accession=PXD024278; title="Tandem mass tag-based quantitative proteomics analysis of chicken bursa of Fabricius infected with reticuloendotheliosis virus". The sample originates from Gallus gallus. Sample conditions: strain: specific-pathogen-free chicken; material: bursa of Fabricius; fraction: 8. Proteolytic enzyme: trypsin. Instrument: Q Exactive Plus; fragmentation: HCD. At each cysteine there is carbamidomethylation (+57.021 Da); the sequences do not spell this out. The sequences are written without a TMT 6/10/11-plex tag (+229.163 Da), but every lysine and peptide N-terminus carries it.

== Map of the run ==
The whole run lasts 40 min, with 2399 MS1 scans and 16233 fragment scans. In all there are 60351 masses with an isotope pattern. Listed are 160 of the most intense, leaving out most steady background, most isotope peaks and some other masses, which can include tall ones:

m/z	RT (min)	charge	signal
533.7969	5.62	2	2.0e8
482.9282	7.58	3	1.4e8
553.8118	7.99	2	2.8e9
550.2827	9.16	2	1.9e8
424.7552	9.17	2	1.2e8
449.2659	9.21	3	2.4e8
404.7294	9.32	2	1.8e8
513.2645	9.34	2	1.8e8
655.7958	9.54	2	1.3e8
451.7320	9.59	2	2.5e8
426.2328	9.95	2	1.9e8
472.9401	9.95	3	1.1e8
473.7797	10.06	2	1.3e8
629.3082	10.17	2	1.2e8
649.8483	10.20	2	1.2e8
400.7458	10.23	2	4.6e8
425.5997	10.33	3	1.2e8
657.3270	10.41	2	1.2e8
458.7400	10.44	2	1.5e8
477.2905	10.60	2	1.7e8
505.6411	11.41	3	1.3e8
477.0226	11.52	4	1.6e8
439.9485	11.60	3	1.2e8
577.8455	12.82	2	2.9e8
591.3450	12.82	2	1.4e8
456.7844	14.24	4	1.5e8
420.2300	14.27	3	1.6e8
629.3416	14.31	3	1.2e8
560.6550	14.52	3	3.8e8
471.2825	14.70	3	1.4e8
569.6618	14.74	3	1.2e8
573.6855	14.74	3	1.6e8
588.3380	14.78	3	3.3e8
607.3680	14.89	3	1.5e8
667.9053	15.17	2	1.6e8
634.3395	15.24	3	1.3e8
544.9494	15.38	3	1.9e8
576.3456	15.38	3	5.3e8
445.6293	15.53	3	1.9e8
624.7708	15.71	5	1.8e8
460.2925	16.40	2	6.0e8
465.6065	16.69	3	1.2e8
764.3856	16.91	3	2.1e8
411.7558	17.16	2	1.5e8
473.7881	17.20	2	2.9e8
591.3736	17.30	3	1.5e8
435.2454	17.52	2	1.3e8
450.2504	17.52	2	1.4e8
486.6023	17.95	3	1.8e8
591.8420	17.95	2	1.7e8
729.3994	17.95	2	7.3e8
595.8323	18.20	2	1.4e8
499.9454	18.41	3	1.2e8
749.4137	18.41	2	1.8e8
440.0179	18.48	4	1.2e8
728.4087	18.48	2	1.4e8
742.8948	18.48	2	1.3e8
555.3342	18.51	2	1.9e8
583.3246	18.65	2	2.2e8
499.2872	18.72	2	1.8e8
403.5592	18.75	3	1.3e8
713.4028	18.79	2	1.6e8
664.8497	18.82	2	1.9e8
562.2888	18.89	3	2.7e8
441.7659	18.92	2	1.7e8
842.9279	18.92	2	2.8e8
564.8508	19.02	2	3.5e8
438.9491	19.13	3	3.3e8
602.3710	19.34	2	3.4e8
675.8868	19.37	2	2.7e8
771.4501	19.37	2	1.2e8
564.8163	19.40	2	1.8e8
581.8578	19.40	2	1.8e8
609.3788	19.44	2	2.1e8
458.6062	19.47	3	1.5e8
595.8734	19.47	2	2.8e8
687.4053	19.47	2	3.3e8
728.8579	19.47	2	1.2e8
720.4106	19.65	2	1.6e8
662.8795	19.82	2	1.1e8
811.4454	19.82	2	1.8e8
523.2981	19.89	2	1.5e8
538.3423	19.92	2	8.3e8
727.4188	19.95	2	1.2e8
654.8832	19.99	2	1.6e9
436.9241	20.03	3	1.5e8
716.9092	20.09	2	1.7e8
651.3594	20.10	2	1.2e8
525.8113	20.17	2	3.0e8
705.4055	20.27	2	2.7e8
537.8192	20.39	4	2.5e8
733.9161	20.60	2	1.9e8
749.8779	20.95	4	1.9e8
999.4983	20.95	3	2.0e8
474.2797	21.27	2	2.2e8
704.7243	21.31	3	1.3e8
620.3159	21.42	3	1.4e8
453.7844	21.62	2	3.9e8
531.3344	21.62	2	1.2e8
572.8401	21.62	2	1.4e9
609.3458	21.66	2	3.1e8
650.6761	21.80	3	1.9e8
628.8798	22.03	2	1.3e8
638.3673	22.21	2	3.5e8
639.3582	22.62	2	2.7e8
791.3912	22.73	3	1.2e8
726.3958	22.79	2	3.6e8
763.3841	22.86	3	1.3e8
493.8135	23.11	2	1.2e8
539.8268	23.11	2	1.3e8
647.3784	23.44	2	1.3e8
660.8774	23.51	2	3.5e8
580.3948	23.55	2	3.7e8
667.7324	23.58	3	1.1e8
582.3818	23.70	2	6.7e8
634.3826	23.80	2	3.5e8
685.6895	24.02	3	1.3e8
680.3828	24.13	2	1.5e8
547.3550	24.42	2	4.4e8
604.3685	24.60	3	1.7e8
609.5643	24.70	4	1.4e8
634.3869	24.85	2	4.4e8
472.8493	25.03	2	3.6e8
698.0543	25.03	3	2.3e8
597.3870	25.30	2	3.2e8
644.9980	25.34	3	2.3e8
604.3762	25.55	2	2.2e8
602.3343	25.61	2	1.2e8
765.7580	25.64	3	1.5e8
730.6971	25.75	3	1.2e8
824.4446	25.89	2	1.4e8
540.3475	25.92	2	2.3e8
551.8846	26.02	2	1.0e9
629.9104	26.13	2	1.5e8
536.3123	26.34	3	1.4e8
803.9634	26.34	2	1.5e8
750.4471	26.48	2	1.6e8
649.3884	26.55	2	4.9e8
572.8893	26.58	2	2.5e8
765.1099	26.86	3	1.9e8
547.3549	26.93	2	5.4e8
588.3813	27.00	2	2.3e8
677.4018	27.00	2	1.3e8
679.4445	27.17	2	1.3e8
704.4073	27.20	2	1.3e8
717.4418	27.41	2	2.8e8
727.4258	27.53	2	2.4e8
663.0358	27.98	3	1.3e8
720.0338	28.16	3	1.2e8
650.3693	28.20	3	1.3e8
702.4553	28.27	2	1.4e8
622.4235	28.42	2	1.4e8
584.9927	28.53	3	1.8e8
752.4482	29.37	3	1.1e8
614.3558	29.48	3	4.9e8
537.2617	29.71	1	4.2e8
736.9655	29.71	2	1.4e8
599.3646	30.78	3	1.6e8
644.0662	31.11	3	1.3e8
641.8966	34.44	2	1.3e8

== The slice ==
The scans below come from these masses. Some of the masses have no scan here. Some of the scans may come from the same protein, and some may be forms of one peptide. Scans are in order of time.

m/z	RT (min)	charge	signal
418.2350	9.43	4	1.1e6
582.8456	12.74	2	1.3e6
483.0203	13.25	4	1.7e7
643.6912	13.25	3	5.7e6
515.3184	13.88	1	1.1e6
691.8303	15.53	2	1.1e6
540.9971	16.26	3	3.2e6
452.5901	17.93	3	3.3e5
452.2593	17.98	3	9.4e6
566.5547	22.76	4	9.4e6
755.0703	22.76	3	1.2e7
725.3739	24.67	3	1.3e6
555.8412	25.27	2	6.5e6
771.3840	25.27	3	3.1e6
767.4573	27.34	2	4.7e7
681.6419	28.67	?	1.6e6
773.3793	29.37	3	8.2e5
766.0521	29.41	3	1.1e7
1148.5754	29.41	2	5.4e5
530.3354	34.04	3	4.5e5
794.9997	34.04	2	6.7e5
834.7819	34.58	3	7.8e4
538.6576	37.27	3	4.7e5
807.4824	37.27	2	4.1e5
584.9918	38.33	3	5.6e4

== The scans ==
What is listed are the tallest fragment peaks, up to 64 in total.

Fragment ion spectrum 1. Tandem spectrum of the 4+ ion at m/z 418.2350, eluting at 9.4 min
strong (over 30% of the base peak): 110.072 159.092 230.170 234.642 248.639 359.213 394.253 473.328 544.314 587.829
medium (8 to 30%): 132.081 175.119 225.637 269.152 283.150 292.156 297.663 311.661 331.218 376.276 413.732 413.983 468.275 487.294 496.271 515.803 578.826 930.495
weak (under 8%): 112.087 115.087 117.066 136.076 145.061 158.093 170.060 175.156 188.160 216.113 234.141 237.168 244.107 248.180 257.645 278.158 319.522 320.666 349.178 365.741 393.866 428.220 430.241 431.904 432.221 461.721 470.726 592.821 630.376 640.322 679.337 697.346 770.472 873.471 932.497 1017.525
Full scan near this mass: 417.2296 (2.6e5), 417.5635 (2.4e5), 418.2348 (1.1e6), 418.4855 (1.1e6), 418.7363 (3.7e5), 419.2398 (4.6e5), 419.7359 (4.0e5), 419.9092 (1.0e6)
Ions assigned:
- y1 +K, 376.28
- y2 +P, 473.33
- y2^2+, 237.17
- y4^2+ +TR, 365.74
- y5^2+ +G, 394.25
- y6^2+ +W, 487.29
- y7^2+ +G, 515.80
- y8^2+ +G, 544.31
- y9^2+ +S, 587.83
- b1 +E, 359.21
- b2 +H, 496.27
- b2^2+, 248.64
- b3^2+ +S, 292.16
- b4 +G, 640.32
- b4^2+, 320.67
- b5 +G, 697.35
- b5^2+, 349.18
- b7^2+ +WG, 470.73
- b10^3+ +TRP, 432.22
- y5-NH3, 770.47
- y9-H2O^2+, 578.83
- b3-H2O^2+, 283.15
- b4-H2O^2+, 311.66
- b5-H2O, 679.34
- b7-H2O^2+, 461.72
- a1, 331.22
- a2, 468.28
- precursor-H2O^4+, 413.73
- int SG-CO, 117.07
- int SG, 145.06
- int GW-CO, 216.11
- int GW, 244.11
- imm(H), 110.07
- imm(R-NH3), 112.09
- imm(W), 159.09
- cleaved tag, 230.17
- precursor-H2O^4+ 13C, 413.98
Top candidate: EHSGGWGTRPK
Confidence in the match: 99%
Source protein: Collagen type VII alpha 1 chain (COL7A1, A0A8V1AFR2)

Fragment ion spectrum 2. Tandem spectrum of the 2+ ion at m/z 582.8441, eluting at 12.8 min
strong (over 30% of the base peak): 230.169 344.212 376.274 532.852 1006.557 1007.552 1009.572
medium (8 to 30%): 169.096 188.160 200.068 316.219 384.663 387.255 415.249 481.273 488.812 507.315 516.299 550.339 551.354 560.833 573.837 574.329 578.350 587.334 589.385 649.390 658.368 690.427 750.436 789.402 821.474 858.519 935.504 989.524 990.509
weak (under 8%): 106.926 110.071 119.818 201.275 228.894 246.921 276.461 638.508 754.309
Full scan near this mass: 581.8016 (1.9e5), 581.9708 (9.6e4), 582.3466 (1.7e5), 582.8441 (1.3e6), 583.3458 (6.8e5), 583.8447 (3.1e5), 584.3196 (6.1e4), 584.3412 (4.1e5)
Ions assigned:
- y1 +K, 376.27
- y2 +M, 507.32
- y3 +A, 578.35
- y4 +A, 649.39
- y5 +T, 750.44
- y6 +A, 821.47
- b1 +N, 344.21
- b2 +A, 415.25
- b3 +T, 516.30
- b4 +A, 587.33
- b5 +A, 658.37
- b6 +M, 789.40
- a1, 316.22
- a2, 387.26
- precursor-H2O^2+, 573.84
- precursor-NH3^2+, 574.33
- cleaved tag, 230.17
Top candidate: NATAAMK
Confidence in the match: 99%
Source protein: Runt-related transcription factor (RUNX1, A0A3Q2TTQ9)

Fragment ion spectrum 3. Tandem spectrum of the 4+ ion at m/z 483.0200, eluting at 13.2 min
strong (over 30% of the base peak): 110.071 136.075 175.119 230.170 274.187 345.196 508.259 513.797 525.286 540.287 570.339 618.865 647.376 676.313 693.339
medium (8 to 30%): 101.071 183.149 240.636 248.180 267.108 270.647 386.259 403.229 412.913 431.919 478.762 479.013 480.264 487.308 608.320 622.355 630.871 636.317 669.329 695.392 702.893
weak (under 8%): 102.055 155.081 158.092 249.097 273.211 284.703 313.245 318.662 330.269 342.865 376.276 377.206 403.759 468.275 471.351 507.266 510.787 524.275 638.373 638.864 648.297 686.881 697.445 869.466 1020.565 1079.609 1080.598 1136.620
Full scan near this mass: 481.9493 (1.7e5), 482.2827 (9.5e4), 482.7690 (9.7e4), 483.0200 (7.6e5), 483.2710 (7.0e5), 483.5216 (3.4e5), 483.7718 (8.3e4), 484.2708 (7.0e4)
Ions assigned:
- y1 +R, 175.12
- y2 +V, 274.19
- y3 +E, 403.23
- y4 +H, 540.29
- y4^2+, 270.65
- y5 +E, 669.33
- y6^2+ +K, 513.80
- y6^3+, 342.87
- y7^2+ +L, 570.34
- y8^2+ +P, 618.87
- y8^3+, 412.91
- y9^2+ +G, 647.38
- y9^3+, 431.92
- b1 +D, 345.20
- b2 +Y, 508.26
- b3 +Q, 636.32
- b4 +G, 693.34
- b7^2+ +PLK, 630.87
- b8^2+ +E, 695.39
- y1-NH3, 158.09
- y9-H2O^2+, 638.37
- y9-NH3^2+, 638.86
- y10-NH3^2+, 702.89
- b4-NH3, 676.31
- b7-NH3^2+, 622.36
- b8-NH3^2+, 686.88
- b11-NH3^2+, 869.47
- a2, 480.26
- a3, 608.32
- precursor-NH3^4+, 478.76
- int GP, 155.08
- int EH-H2O, 249.10
- int EH, 267.11
- int LK, 471.35
- int KE, 487.31
- int PLKE, 697.45
- imm(Q), 101.07
- imm(E), 102.06
- imm(H), 110.07
- imm(Y), 136.08
- cleaved tag, 230.17
- precursor-NH3^4+ 13C, 479.01
Top candidate: DYQGPLKEHEVR
Confidence in the match: 99%
Source protein: ATP-citrate synthase (RCJMB04_6f14, Q5F3V2)

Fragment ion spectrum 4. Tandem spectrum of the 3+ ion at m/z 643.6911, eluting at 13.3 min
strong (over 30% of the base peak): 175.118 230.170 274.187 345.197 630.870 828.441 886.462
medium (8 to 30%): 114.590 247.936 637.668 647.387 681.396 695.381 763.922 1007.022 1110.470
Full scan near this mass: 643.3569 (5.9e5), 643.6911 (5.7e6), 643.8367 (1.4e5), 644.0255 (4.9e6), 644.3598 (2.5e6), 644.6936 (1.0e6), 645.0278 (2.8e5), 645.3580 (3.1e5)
Same neutral mass as scan 3, at another charge and at about the same time. The peaks in common include that scan's b1, b7^2+, y1 and y2.
Ions assigned:
- y1 +R, 175.12
- y2 +V, 274.19
- b1 +D, 345.20
- b7^2+, 630.87
- b9^2+ +EH, 763.92
- b10^2+ +E, 828.44
- cleaved tag, 230.17
Top candidate: DYQGPLKEHEVR
Confidence in the match: 99%
Source protein: ATP-citrate synthase (RCJMB04_6f14, Q5F3V2)

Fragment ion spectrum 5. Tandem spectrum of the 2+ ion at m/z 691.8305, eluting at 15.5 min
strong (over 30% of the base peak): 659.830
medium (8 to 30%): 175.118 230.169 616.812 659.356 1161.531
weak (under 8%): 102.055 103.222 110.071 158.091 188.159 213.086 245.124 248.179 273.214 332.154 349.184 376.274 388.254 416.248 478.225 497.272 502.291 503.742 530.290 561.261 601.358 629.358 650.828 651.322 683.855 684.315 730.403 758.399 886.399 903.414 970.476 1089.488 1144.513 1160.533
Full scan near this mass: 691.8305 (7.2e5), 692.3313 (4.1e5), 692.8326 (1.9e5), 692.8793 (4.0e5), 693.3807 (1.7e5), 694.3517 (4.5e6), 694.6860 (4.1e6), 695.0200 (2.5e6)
Ions assigned:
- y1 +R, 175.12
- y3 +SS, 349.18
- y4 +E, 478.23
- b1 +W, 416.25
- b2 +N, 530.29
- b3 +V, 629.36
- b4 +E, 758.40
- y1-NH3, 158.09
- y2-NH3, 245.12
- y3-NH3, 332.15
- y5-CH4SO, 561.26
- y8-CH4SO, 903.41
- b6-CH4SO, 970.48
- a1, 388.25
- a2, 502.29
- a3, 601.36
- a4, 730.40
- precursor-CH4SO^2+, 659.83
- imm(E), 102.06
- cleaved tag, 230.17
Top candidate: WNVEM(ox)ESSR
Confidence in the match: 99%
Source protein: Interacts with SUPT6H, CTD assembly factor 1 (IWS1, E1BRQ9)

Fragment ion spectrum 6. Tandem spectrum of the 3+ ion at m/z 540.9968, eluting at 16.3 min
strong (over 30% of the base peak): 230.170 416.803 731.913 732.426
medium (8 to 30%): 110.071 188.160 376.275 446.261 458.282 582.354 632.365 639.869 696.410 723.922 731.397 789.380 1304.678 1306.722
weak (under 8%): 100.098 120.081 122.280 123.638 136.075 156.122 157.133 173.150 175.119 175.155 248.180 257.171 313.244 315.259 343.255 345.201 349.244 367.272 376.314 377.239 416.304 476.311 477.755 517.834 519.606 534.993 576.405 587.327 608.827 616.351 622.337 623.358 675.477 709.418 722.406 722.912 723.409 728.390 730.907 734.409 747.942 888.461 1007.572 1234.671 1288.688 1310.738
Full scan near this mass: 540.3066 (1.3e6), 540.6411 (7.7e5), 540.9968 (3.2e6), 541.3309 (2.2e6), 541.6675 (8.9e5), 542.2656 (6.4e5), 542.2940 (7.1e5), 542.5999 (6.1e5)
Ions assigned:
- y1 +K, 376.28
- y2^2+ +K, 367.27
- y3^2+ +V, 416.80
- y5^2+ +SD, 517.83
- y6^2+ +E, 582.35
- y7^2+ +N(deam), 639.87
- b1 +L, 343.26
- b2 +N(deam), 458.28
- b3 +E, 587.33
- b5 +SD, 789.38
- b6 +V, 888.46
- b7^2+ +K, 623.36
- a1, 315.26
- precursor-H2O^3+, 534.99
- cleaved tag, 230.17
Top candidate: LN(deam)ESDVKK
Confidence in the match: 99%
Source protein: ATP-citrate synthase (RCJMB04_6f14, Q5F3V2)

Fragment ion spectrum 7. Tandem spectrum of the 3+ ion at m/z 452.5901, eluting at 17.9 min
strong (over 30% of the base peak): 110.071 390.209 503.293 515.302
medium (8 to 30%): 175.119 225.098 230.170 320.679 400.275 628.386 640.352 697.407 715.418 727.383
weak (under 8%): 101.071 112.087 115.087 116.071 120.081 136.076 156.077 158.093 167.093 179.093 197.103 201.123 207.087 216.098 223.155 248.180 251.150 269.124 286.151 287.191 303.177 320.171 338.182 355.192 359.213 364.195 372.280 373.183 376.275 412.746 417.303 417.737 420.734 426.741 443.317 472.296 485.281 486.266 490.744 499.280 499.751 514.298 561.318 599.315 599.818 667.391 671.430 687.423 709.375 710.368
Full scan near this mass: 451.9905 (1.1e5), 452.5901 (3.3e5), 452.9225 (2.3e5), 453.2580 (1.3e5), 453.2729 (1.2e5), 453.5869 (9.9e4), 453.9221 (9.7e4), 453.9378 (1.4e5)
Ions assigned:
- y1 +R, 175.12
- y2 +Q, 303.18
- y3 +S, 390.21
- y4 +L, 503.29
- y5 +H, 640.35
- y5^2+, 320.68
- y6 +S, 727.38
- y6^2+, 364.20
- y7^2+ +I, 420.73
- b1 +G, 287.19
- b2 +L, 400.28
- b3 +D, 515.30
- b4 +I, 628.39
- b5 +S, 715.42
- b6^2+ +H, 426.74
- y1-NH3, 158.09
- y2-NH3, 286.15
- y3-NH3, 373.18
- y4-H2O, 485.28
- y4-NH3, 486.27
- y6-H2O, 709.38
- y6-H2O^2+, 355.19
- b5-H2O, 697.41
- b6-H2O^2+, 417.74
- a2, 372.28
- a5, 687.42
- int SH-CO, 197.10
- int IS, 201.12
- int SH-H2O, 207.09
- int SQ, 216.10
- int HL-CO, 223.16
- int SH, 225.10
- int HL, 251.15
- int ISH-H2O, 320.17
- int ISH, 338.18
- imm(Q), 101.07
- imm(H), 110.07
- imm(R-NH3), 112.09
- cleaved tag, 230.17
Top candidate: GLDISHLSQR via the M+1 peak
Confidence in the match: 90%
Source protein: Nuclear pore complex protein Nup93 (RCJMB04_28g18, Q5F386)

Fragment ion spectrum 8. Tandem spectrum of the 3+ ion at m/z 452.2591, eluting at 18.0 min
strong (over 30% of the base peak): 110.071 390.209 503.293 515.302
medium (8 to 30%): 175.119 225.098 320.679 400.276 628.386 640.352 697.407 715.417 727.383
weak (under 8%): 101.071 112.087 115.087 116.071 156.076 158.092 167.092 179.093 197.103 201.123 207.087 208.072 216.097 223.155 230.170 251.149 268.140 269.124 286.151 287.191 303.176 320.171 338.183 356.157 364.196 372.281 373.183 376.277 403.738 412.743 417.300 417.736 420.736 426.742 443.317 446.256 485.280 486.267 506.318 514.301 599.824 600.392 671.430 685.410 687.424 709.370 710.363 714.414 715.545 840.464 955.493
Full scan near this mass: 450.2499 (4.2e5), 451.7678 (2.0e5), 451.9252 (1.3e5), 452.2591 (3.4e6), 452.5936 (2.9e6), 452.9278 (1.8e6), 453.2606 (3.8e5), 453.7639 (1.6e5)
Ions assigned:
- y1 +R, 175.12
- y2 +Q, 303.18
- y3 +S, 390.21
- y4 +L, 503.29
- y5 +H, 640.35
- y5^2+, 320.68
- y6 +S, 727.38
- y6^2+, 364.20
- y7 +I, 840.46
- y7^2+, 420.74
- y8 +D, 955.49
- b1 +G, 287.19
- b2 +L, 400.28
- b3 +D, 515.30
- b4 +I, 628.39
- b5 +S, 715.42
- b6^2+ +H, 426.74
- y1-NH3, 158.09
- y2-NH3, 286.15
- y3-NH3, 373.18
- y4-H2O, 485.28
- y4-NH3, 486.27
- y6-H2O, 709.37
- y6-NH3, 710.36
- b5-H2O, 697.41
- b6-H2O^2+, 417.74
- a2, 372.28
- a4, 600.39
- a5, 687.42
- precursor-H2O^3+, 446.26
- int SH-CO, 197.10
- int IS, 201.12
- int SH-H2O, 207.09
- int SQ, 216.10
- int HL-CO, 223.16
- int SH, 225.10
- int HL, 251.15
- int ISH-H2O, 320.17
- int ISH, 338.18
- imm(Q), 101.07
- imm(H), 110.07
- imm(R-NH3), 112.09
- cleaved tag, 230.17
Top candidate: GLDISHLSQR
Confidence in the match: 99%
Source protein: Nuclear pore complex protein Nup93 (RCJMB04_28g18, Q5F386)

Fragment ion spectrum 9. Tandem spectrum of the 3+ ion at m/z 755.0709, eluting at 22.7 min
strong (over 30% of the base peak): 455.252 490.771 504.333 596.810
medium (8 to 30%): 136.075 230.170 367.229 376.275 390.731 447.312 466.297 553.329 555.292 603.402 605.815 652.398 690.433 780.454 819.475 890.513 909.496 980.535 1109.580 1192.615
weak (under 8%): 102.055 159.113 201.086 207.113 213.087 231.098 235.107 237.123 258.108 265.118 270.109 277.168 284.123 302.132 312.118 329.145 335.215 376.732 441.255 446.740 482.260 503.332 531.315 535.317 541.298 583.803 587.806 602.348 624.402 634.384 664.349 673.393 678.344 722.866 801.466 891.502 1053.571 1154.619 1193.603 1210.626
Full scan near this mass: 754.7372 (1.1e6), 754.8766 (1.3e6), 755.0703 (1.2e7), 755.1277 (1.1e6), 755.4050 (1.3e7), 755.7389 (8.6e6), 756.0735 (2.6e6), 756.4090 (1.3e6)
Ions assigned:
- y1 +K, 376.28
- y2 +A, 447.31
- y3 +G, 504.33
- y4 +V, 603.40
- y5 +S, 690.43
- y6 +E, 819.48
- y7 +A, 890.51
- y8 +Y, 1053.57
- y9 +T, 1154.62
- b1 +H, 367.23
- b2 +V, 466.30
- b3 +S, 553.33
- b3^2+, 277.17
- b4 +V, 652.40
- b5 +Q, 780.45
- b5^2+, 390.73
- b6 +E, 909.50
- b6^2+, 455.25
- b7 +A, 980.54
- b7^2+, 490.77
- b8 +E, 1109.58
- b8^2+, 555.29
- b9 +T, 1210.63
- b9^2+, 605.82
- b11^2+ +YA, 722.87
- y6-H2O, 801.47
- b3-H2O, 535.32
- b4-H2O, 634.38
- b6-NH3^2+, 446.74
- b7-NH3^2+, 482.26
- b9-H2O, 1192.62
- b9-NH3, 1193.60
- b9-H2O^2+, 596.81
- b10-H2O^2+, 678.34
- a4, 624.40
- int EA, 201.09
- int YA-CO, 207.11
- int ET-H2O, 213.09
- int ET, 231.10
- int YA, 235.11
- int TY-CO, 237.12
- int QE, 258.11
- int TY, 265.12
- int AET-H2O, 284.12
- int AET, 302.13
- int QEA, 329.15
- imm(E), 102.06
- imm(Y), 136.08
- cleaved tag, 230.17
Top candidate: HVSVQEAETYAESVGAK
Confidence in the match: 99%
Source protein: Ras-related protein Rab-21 (RAB21, A0A8V0YGN8)

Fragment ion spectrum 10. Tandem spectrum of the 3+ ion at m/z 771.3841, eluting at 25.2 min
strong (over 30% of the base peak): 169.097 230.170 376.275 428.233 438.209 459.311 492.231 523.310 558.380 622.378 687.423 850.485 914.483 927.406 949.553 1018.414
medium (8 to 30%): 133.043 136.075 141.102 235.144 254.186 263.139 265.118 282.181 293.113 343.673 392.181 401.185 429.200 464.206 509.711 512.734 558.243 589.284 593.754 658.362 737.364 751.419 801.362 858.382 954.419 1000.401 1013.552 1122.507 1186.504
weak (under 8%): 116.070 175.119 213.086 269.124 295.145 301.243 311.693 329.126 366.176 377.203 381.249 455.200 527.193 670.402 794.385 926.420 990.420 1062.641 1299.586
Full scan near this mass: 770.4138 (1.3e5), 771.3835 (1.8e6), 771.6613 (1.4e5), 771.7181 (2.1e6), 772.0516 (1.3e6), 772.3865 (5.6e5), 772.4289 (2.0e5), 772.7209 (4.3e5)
Ions assigned:
- y1 +K, 376.28
- y2 +M(ox), 523.31
- y3 +V, 622.38
- y3^2+, 311.69
- y4 +E, 751.42
- y5 +Y, 914.48
- y6 +V, 1013.55
- b1 +M(ox), 377.20
- b2 +D, 492.23
- b3 +P, 589.28
- b5 +PD, 801.36
- b6 +G, 858.38
- b7 +C, 1018.41
- b9 +PA, 1186.50
- b10 +I, 1299.59
- y2-CH4SO, 459.31
- y3-CH4SO, 558.38
- y4-CH4SO, 687.42
- y5-CH4SO, 850.49
- y6-CH4SO, 949.55
- y7-CH4SO, 1062.64
- b2-CH4SO, 428.23
- b5-CH4SO, 737.36
- b6-CH4SO, 794.39
- b7-CH4SO, 954.42
- b7-H2O, 1000.40
- b9-CH4SO, 1122.51
- a7, 990.42
- int PA-CO, 141.10
- int PA, 169.10
- int DP, 213.09
- int VY-CO, 235.14
- int VY, 263.14
- int YE-CO, 265.12
- int PAI, 282.18
- int YE, 293.11
- int CPA, 329.13
- int PAIV, 381.25
- int VYE, 392.18
- int PPDGC, 527.19
- imm(C(cam)), 133.04
- imm(Y), 136.08
- cleaved tag, 230.17
Top candidate: M(ox)DPPDGCPAIVYEVM(ox)K
Confidence in the match: 99%
Source protein: Tyrosine-protein kinase CSK (CSK, P41239)

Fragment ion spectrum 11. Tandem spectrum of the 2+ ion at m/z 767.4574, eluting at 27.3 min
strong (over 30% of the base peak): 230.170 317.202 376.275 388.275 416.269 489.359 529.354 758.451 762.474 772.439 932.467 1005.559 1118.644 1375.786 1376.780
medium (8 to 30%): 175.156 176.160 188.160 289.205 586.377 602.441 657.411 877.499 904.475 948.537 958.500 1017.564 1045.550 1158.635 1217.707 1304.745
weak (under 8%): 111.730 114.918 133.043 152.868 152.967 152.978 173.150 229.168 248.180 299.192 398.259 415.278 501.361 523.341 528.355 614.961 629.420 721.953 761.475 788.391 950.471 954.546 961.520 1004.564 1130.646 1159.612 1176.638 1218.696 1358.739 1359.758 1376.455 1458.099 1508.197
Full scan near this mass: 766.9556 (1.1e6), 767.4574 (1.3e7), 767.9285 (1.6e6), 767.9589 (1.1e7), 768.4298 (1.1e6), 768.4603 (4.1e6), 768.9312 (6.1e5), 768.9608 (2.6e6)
Ions assigned:
- y1 +K, 376.28
- y2 +L, 489.36
- y3 +L, 602.44
- y4 +C, 762.47
- y5 +D, 877.50
- y6 +A, 948.54
- y7 +G, 1005.56
- y8 +L, 1118.64
- y9 +V, 1217.71
- b1 +S, 317.20
- b2 +V, 416.27
- b3 +L, 529.35
- b4 +G, 586.38
- b5 +A, 657.41
- b6 +D, 772.44
- b7 +C, 932.47
- b8 +L, 1045.55
- b9 +L, 1158.64
- b2-H2O, 398.26
- a1, 289.21
- a2, 388.28
- a3, 501.36
- a5, 629.42
- a7, 904.48
- a8, 1017.56
- a9, 1130.65
- precursor-H2O^2+, 758.45
- imm(C(cam)), 133.04
- cleaved tag, 230.17
Top candidate: SVLGADCLLK
Confidence in the match: 99%
Source protein: a variant or close relative of Tyrosine-protein kinase CSK (CSK, P41239)

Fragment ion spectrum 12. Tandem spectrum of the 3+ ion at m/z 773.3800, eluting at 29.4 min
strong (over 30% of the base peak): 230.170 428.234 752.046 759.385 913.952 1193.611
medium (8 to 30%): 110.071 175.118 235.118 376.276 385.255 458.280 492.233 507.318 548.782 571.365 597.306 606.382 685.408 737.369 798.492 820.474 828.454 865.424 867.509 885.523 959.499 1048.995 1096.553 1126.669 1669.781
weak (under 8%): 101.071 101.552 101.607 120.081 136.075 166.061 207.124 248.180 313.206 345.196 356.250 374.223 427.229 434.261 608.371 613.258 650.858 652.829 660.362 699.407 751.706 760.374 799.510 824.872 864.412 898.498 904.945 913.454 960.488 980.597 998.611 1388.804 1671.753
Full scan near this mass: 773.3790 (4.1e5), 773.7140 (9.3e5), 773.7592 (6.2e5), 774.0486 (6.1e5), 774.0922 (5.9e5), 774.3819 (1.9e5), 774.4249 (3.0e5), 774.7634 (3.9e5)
Ions assigned:
- y1 +K, 376.28
- y2 +M, 507.32
- y3 +V, 606.38
- y9^2+, 650.86
- y11^2+ +GC, 759.39
- y13^2+ +PD, 865.42
- y14^2+ +P, 913.95
- b2 +M(ox)D, 492.23
- y14-H2O^2+, 904.95
- b2-CH4SO, 428.23
- b5-CH4SO, 737.37
- precursor-CH4SO^3+, 752.05
- imm(Y), 136.08
- cleaved tag, 230.17
Top candidate: M(ox)DPPDGCPAIVYEVMK with a sodium ion in place of a proton (+21.982 Da) (unlocalised)
Confidence in the match: 40%
Next best: something unlisted 60%
Source protein: Tyrosine-protein kinase CSK (CSK, P41239), if the peptide is right

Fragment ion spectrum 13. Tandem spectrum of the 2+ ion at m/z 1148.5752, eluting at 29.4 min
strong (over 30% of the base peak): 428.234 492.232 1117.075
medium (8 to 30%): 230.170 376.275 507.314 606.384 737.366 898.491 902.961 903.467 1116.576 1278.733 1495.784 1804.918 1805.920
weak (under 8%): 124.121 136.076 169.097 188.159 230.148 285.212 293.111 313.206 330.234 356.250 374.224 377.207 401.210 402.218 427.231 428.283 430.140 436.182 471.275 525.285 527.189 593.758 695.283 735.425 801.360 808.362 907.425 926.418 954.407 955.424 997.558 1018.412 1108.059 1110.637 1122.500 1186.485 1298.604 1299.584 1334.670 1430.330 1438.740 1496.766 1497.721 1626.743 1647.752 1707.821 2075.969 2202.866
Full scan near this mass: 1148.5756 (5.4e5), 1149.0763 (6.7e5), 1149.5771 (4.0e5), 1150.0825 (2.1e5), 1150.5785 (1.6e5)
Compared with scan 10, the neutral mass is about 15.99 Da lighter. The peaks in common include that scan's b1, b2, b5, b7, b10 and y1. Shifted by that mass: scan 10's y2 to 507.31, y3 to 606.38, y4 to 735.43, y5 to 898.49, y6 to 997.56.
Ions assigned:
- y1 +K, 376.28
- y2 +M, 507.31
- y3 +V, 606.38
- y4 +E, 735.43
- y5 +Y, 898.49
- y6 +V, 997.56
- y7 +I, 1110.64
- y9 +PA, 1278.73
- y11 +GC, 1495.78
- y14 +PPD, 1804.92
- y14^2+, 902.96
- b1 +M(ox), 377.21
- b2 +D, 492.23
- b5 +PPD, 801.36
- b7 +GC, 1018.41
- b10 +PAI, 1299.58
- b2-CH4SO, 428.23
- b3-CH4SO, 525.29
- b5-CH4SO, 737.37
- b9-CH4SO, 1122.50
- b12-CH4SO, 1497.72
- precursor-CH4SO^2+, 1116.58
- int PDGC, 430.14
- int PPDGC, 527.19
- imm(Y), 136.08
- cleaved tag, 230.17
- y14^2+ 13C, 903.47
- precursor-CH4SO^2+ 13C, 1117.08
- y14 13C, 1805.92
Top candidate: M(ox)DPPDGCPAIVYEVMK
Confidence in the match: 99%
Source protein: Tyrosine-protein kinase CSK (CSK, P41239)

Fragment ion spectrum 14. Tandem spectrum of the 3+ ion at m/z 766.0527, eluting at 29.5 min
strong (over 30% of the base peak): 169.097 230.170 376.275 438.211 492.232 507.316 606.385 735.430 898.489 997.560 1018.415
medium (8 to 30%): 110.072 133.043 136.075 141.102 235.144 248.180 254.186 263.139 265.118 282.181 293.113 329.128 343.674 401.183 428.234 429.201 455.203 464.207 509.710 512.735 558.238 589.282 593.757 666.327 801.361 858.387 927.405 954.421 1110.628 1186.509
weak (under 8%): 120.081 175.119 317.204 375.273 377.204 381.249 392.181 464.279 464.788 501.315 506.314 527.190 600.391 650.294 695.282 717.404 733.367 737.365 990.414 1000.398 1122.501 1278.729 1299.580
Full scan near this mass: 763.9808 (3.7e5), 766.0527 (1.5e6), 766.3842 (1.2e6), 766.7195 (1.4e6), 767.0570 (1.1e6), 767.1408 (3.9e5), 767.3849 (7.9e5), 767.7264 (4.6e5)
The same neutral mass as scan 13, in a different charge state and at about the same time. The peaks in common include that scan's y1, y2, y3, y4, y5, y6, y7 and y9.
Ions assigned:
- y1 +K, 376.28
- y2 +M, 507.32
- y3 +V, 606.39
- y4 +E, 735.43
- y5 +Y, 898.49
- y6 +V, 997.56
- y7 +I, 1110.63
- y9 +PA, 1278.73
- b1 +M(ox), 377.20
- b2 +D, 492.23
- b3 +P, 589.28
- b5 +PD, 801.36
- b6 +G, 858.39
- b7 +C, 1018.42
- b9 +PA, 1186.51
- b10 +I, 1299.58
- b2-CH4SO, 428.23
- b5-CH4SO, 737.37
- b7-CH4SO, 954.42
- b7-H2O, 1000.40
- b9-CH4SO, 1122.50
- a7, 990.41
- int PA-CO, 141.10
- int PA, 169.10
- int VY-CO, 235.14
- int VY, 263.14
- int YE-CO, 265.12
- int PAI, 282.18
- int YE, 293.11
- int CPA, 329.13
- int PAIV, 381.25
- int VYE, 392.18
- int PPDGC, 527.19
- imm(C(cam)), 133.04
- imm(Y), 136.08
- cleaved tag, 230.17
Top candidate: M(ox)DPPDGCPAIVYEVMK
Confidence in the match: 99%
Source protein: Tyrosine-protein kinase CSK (CSK, P41239)

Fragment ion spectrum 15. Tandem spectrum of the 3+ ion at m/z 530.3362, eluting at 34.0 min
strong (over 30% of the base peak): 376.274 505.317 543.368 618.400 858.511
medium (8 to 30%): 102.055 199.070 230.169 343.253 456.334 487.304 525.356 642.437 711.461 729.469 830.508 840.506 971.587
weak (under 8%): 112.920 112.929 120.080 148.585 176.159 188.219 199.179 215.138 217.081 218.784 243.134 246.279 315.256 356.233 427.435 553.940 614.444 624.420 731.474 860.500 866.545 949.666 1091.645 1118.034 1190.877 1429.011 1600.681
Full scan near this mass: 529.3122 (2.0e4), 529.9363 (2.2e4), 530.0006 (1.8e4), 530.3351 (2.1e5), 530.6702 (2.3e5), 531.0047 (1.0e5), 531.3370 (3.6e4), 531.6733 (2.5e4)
Ions assigned:
- y1 +K, 376.27
- y2 +E, 505.32
- y3 +L, 618.40
- b1 +I, 343.25
- b2 +L, 456.33
- b3 +S, 543.37
- b4 +V, 642.44
- b5 +S, 729.47
- b6 +E, 858.51
- b7 +L, 971.59
- y2-H2O, 487.30
- b3-H2O, 525.36
- b4-H2O, 624.42
- b5-H2O, 711.46
- b6-H2O, 840.51
- a1, 315.26
- a4, 614.44
- int SE-H2O, 199.07
- int EL-CO, 215.14
- int SE, 217.08
- int EL, 243.13
- imm(E), 102.06
- cleaved tag, 230.17
Top candidate: ILSVSELLEK
Confidence in the match: 99%
Source protein: NBAS subunit of NRZ tethering complex (NBAS, A0A8V0XHP1)

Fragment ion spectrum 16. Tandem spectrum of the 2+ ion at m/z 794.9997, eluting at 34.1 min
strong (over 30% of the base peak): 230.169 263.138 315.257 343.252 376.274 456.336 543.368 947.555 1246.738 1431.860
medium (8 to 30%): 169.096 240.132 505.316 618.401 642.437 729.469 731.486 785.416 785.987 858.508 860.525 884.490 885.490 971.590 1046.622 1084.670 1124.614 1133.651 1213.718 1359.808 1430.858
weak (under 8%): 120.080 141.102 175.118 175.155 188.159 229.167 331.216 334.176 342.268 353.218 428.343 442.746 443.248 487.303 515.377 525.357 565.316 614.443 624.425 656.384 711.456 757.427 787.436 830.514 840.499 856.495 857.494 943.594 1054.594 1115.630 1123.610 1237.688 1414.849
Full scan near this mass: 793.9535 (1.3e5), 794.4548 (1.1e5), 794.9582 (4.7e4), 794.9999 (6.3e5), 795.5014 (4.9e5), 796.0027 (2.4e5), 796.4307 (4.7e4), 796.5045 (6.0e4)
Same neutral mass as scan 15, in a different charge state and at about the same time. Recurring here: that scan's b3, b4, b5, b6, b7, y1, y2 and y3.
Ions assigned:
- y1 +K, 376.27
- y2 +E, 505.32
- y3 +L, 618.40
- y4 +L, 731.49
- y5 +E, 860.53
- y6 +S, 947.56
- y7 +V, 1046.62
- y8 +S, 1133.65
- y9 +L, 1246.74
- b1 +I, 343.25
- b2 +L, 456.34
- b3 +S, 543.37
- b4 +V, 642.44
- b5 +S, 729.47
- b6 +E, 858.51
- b7 +L, 971.59
- b8 +L, 1084.67
- b9 +E, 1213.72
- y2-H2O, 487.30
- b3-H2O, 525.36
- b4-H2O, 624.43
- b5-H2O, 711.46
- b6-H2O, 840.50
- a1, 315.26
- a2, 428.34
- a3, 515.38
- a4, 614.44
- a6, 830.51
- a7, 943.59
- precursor-H2O^2+, 785.99
- int SELL, 443.25
- cleaved tag, 230.17
Top candidate: ILSVSELLEK
Confidence in the match: 99%
Source protein: NBAS subunit of NRZ tethering complex (NBAS, A0A8V0XHP1)

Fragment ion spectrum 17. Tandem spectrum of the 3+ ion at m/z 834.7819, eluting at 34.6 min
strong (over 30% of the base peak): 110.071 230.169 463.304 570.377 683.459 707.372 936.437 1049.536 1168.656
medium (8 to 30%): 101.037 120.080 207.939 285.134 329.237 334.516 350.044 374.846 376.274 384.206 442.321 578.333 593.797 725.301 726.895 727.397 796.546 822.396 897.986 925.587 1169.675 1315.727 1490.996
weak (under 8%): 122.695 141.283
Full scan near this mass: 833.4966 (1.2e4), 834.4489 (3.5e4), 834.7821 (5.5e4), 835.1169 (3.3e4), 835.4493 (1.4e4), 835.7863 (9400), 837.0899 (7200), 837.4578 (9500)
Ions assigned:
- y1 +K, 376.27
- y2 +S, 463.30
- y3 +D, 578.33
- y4 +E, 707.37
- y5 +D, 822.40
- y6 +N, 936.44
- y7 +L, 1049.54
- y8^2+ +H, 593.80
- b1 +V, 329.24
- b2 +L, 442.32
- b3 +Q, 570.38
- b4 +I, 683.46
- b5 +L, 796.55
- b6 +E, 925.59
- b8 +QD, 1168.66
- b9 +F, 1315.73
- b10^2+ +H, 726.90
- b13^2+ +LND, 897.99
- int FH, 285.13
- imm(H), 110.07
- imm(F), 120.08
- cleaved tag, 230.17
- b10^2+ 13C, 727.40
Top candidate: VLQILEQDFHLNDEDSK via the M+1 peak
Confidence in the match: 99%
Source protein: NBAS subunit of NRZ tethering complex (NBAS, A0A8V0XHP1)

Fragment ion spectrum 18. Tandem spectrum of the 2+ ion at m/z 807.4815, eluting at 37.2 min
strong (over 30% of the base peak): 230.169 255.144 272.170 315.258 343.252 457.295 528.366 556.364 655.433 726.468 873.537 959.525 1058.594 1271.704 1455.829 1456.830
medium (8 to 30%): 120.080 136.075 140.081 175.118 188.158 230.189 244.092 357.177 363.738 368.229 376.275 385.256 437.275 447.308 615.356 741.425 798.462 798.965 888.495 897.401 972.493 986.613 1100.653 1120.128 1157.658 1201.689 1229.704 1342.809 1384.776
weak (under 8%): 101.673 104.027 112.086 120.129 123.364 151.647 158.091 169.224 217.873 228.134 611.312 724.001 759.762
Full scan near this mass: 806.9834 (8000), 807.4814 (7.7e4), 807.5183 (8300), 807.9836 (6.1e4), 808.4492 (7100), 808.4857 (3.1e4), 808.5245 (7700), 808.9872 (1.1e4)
Ions assigned:
- y1 +R, 175.12
- y2 +P, 272.17
- y3 +L, 385.26
- y6 +LNE, 741.43
- y7 +F, 888.50
- y8 +A, 959.53
- y9 +V, 1058.59
- y10 +V, 1157.66
- y11 +N, 1271.70
- b1 +L, 343.25
- b2 +N, 457.30
- b3 +V, 556.36
- b4 +V, 655.43
- b5 +A, 726.47
- b6 +F, 873.54
- b7 +L, 986.61
- b8 +N, 1100.65
- b9 +E, 1229.70
- y1-NH3, 158.09
- y2-NH3, 255.14
- y3-NH3, 368.23
- y5-NH3, 611.31
- a1, 315.26
- a3, 528.37
- precursor-H2O^2+, 798.46
- precursor-NH3^2+, 798.97
- int LN, 228.13
- int NE, 244.09
- int LNE, 357.18
- imm(R-NH3), 112.09
- imm(F), 120.08
- cleaved tag, 230.17
Top candidate: LNVVAFLNELPR
Confidence in the match: 99%
Source protein: Nuclear RNA export factor 1 (NXF1, A0A8V0X1Y3)

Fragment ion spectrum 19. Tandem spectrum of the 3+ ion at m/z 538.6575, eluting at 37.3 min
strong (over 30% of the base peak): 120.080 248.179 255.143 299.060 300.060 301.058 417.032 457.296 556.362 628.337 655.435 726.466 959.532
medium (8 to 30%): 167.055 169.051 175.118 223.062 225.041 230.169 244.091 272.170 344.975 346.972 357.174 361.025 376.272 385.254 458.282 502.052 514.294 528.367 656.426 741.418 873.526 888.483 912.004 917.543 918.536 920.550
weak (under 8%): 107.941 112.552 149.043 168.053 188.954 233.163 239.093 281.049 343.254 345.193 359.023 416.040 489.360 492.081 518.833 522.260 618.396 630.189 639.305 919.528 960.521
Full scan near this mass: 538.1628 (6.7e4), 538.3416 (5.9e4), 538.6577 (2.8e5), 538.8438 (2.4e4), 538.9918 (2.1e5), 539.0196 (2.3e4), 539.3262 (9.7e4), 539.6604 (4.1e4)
The same neutral mass as scan 18, in a different charge state and at about the same time. Shared peaks include scan 18's b5, b6, y1, y2, y3, y6, y7 and y8.
Ions assigned:
- y1 +R, 175.12
- y2 +P, 272.17
- y3 +L, 385.25
- y4 +E, 514.29
- y5 +N, 628.34
- y6 +L, 741.42
- y7 +F, 888.48
- y8 +A, 959.53
- b1 +L, 343.25
- b2 +N, 457.30
- b3 +V, 556.36
- b4 +V, 655.44
- b5 +A, 726.47
- b6 +F, 873.53
- y2-NH3, 255.14
- a3, 528.37
- int NE, 244.09
- int LNE, 357.17
- imm(F), 120.08
- cleaved tag, 230.17
Top candidate: LNVVAFLNELPR
Confidence in the match: 99%
Source protein: Nuclear RNA export factor 1 (NXF1, A0A8V0X1Y3)

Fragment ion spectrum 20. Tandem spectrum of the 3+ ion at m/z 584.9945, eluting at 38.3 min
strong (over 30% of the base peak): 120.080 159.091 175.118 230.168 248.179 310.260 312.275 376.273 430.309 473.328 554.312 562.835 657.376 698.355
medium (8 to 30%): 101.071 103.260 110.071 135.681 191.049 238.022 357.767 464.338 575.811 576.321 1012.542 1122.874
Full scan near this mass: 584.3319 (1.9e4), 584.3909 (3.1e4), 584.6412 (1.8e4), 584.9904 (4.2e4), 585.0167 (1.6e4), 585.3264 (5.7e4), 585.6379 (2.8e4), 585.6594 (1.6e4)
Ions assigned: no ion series assigned
Top candidate: no peptide assigned

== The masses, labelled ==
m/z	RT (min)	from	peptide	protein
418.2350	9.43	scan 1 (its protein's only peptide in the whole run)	EHSGGWGTRPK	COL7A1 (rests on one peptide)
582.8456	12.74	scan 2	NATAAMK	RUNX1
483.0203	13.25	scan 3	DYQGPLKEHEVR	ATP-citrate synthase (Q5F3V2)
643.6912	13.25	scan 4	DYQGPLKEHEVR	ATP-citrate synthase (Q5F3V2)
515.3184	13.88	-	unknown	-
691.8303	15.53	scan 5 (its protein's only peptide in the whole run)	WNVEM(ox)ESSR	IWS1 (rests on one peptide)
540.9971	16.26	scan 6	LN(deam)ESDVKK	ATP-citrate synthase (Q5F3V2)
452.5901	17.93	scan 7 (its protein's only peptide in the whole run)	GLDISHLSQR via the M+1 peak	Nuclear pore complex protein Nup93 (Q5F386) (rests on one peptide)
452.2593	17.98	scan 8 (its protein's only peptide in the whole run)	GLDISHLSQR	Nuclear pore complex protein Nup93 (Q5F386) (rests on one peptide)
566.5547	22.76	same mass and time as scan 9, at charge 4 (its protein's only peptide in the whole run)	HVSVQEAETYAESVGAK	RAB21 (rests on one peptide)
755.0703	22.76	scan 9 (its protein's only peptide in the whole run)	HVSVQEAETYAESVGAK	RAB21 (rests on one peptide)
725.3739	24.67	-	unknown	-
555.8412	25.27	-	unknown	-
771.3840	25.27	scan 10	M(ox)DPPDGCPAIVYEVM(ox)K	CSK
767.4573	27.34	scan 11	SVLGADCLLK	a variant or close relative of CSK
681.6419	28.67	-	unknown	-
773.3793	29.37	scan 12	M(ox)DPPDGCPAIVYEVMK with a sodium ion in place of a proton (+21.982 Da) (unlocalised) (only a guess)	CSK, if the peptide is right
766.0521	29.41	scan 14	M(ox)DPPDGCPAIVYEVMK	CSK
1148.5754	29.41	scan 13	M(ox)DPPDGCPAIVYEVMK	CSK
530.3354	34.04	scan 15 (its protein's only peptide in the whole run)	ILSVSELLEK	NBAS (rests on one peptide)
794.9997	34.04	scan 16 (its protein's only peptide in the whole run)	ILSVSELLEK	NBAS (rests on one peptide)
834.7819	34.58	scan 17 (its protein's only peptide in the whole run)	VLQILEQDFHLNDEDSK via the M+1 peak	NBAS (rests on one peptide)
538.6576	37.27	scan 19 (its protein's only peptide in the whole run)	LNVVAFLNELPR	NXF1 (rests on one peptide)
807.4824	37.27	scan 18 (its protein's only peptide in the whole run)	LNVVAFLNELPR	NXF1 (rests on one peptide)
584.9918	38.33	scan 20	unknown	-

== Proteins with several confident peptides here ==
- Scans 3, 4 and 6: 2 peptides of ATP-citrate synthase (RCJMB04_6f14, Q5F3V2). These scans cover residues 160-167 and 363-374 of its 1101 residues.
- Scans 10, 11, 13 and 14: 2 peptides of Tyrosine-protein kinase CSK (CSK, P41239) or of its close relatives. Scan 12 may belong here too.
- Scans 15, 16 and 17: 2 peptides of NBAS subunit of NRZ tethering complex (NBAS, A0A8V0XHP1). These scans cover residues 1044-1053 and 2111-2127 of its 2375 residues.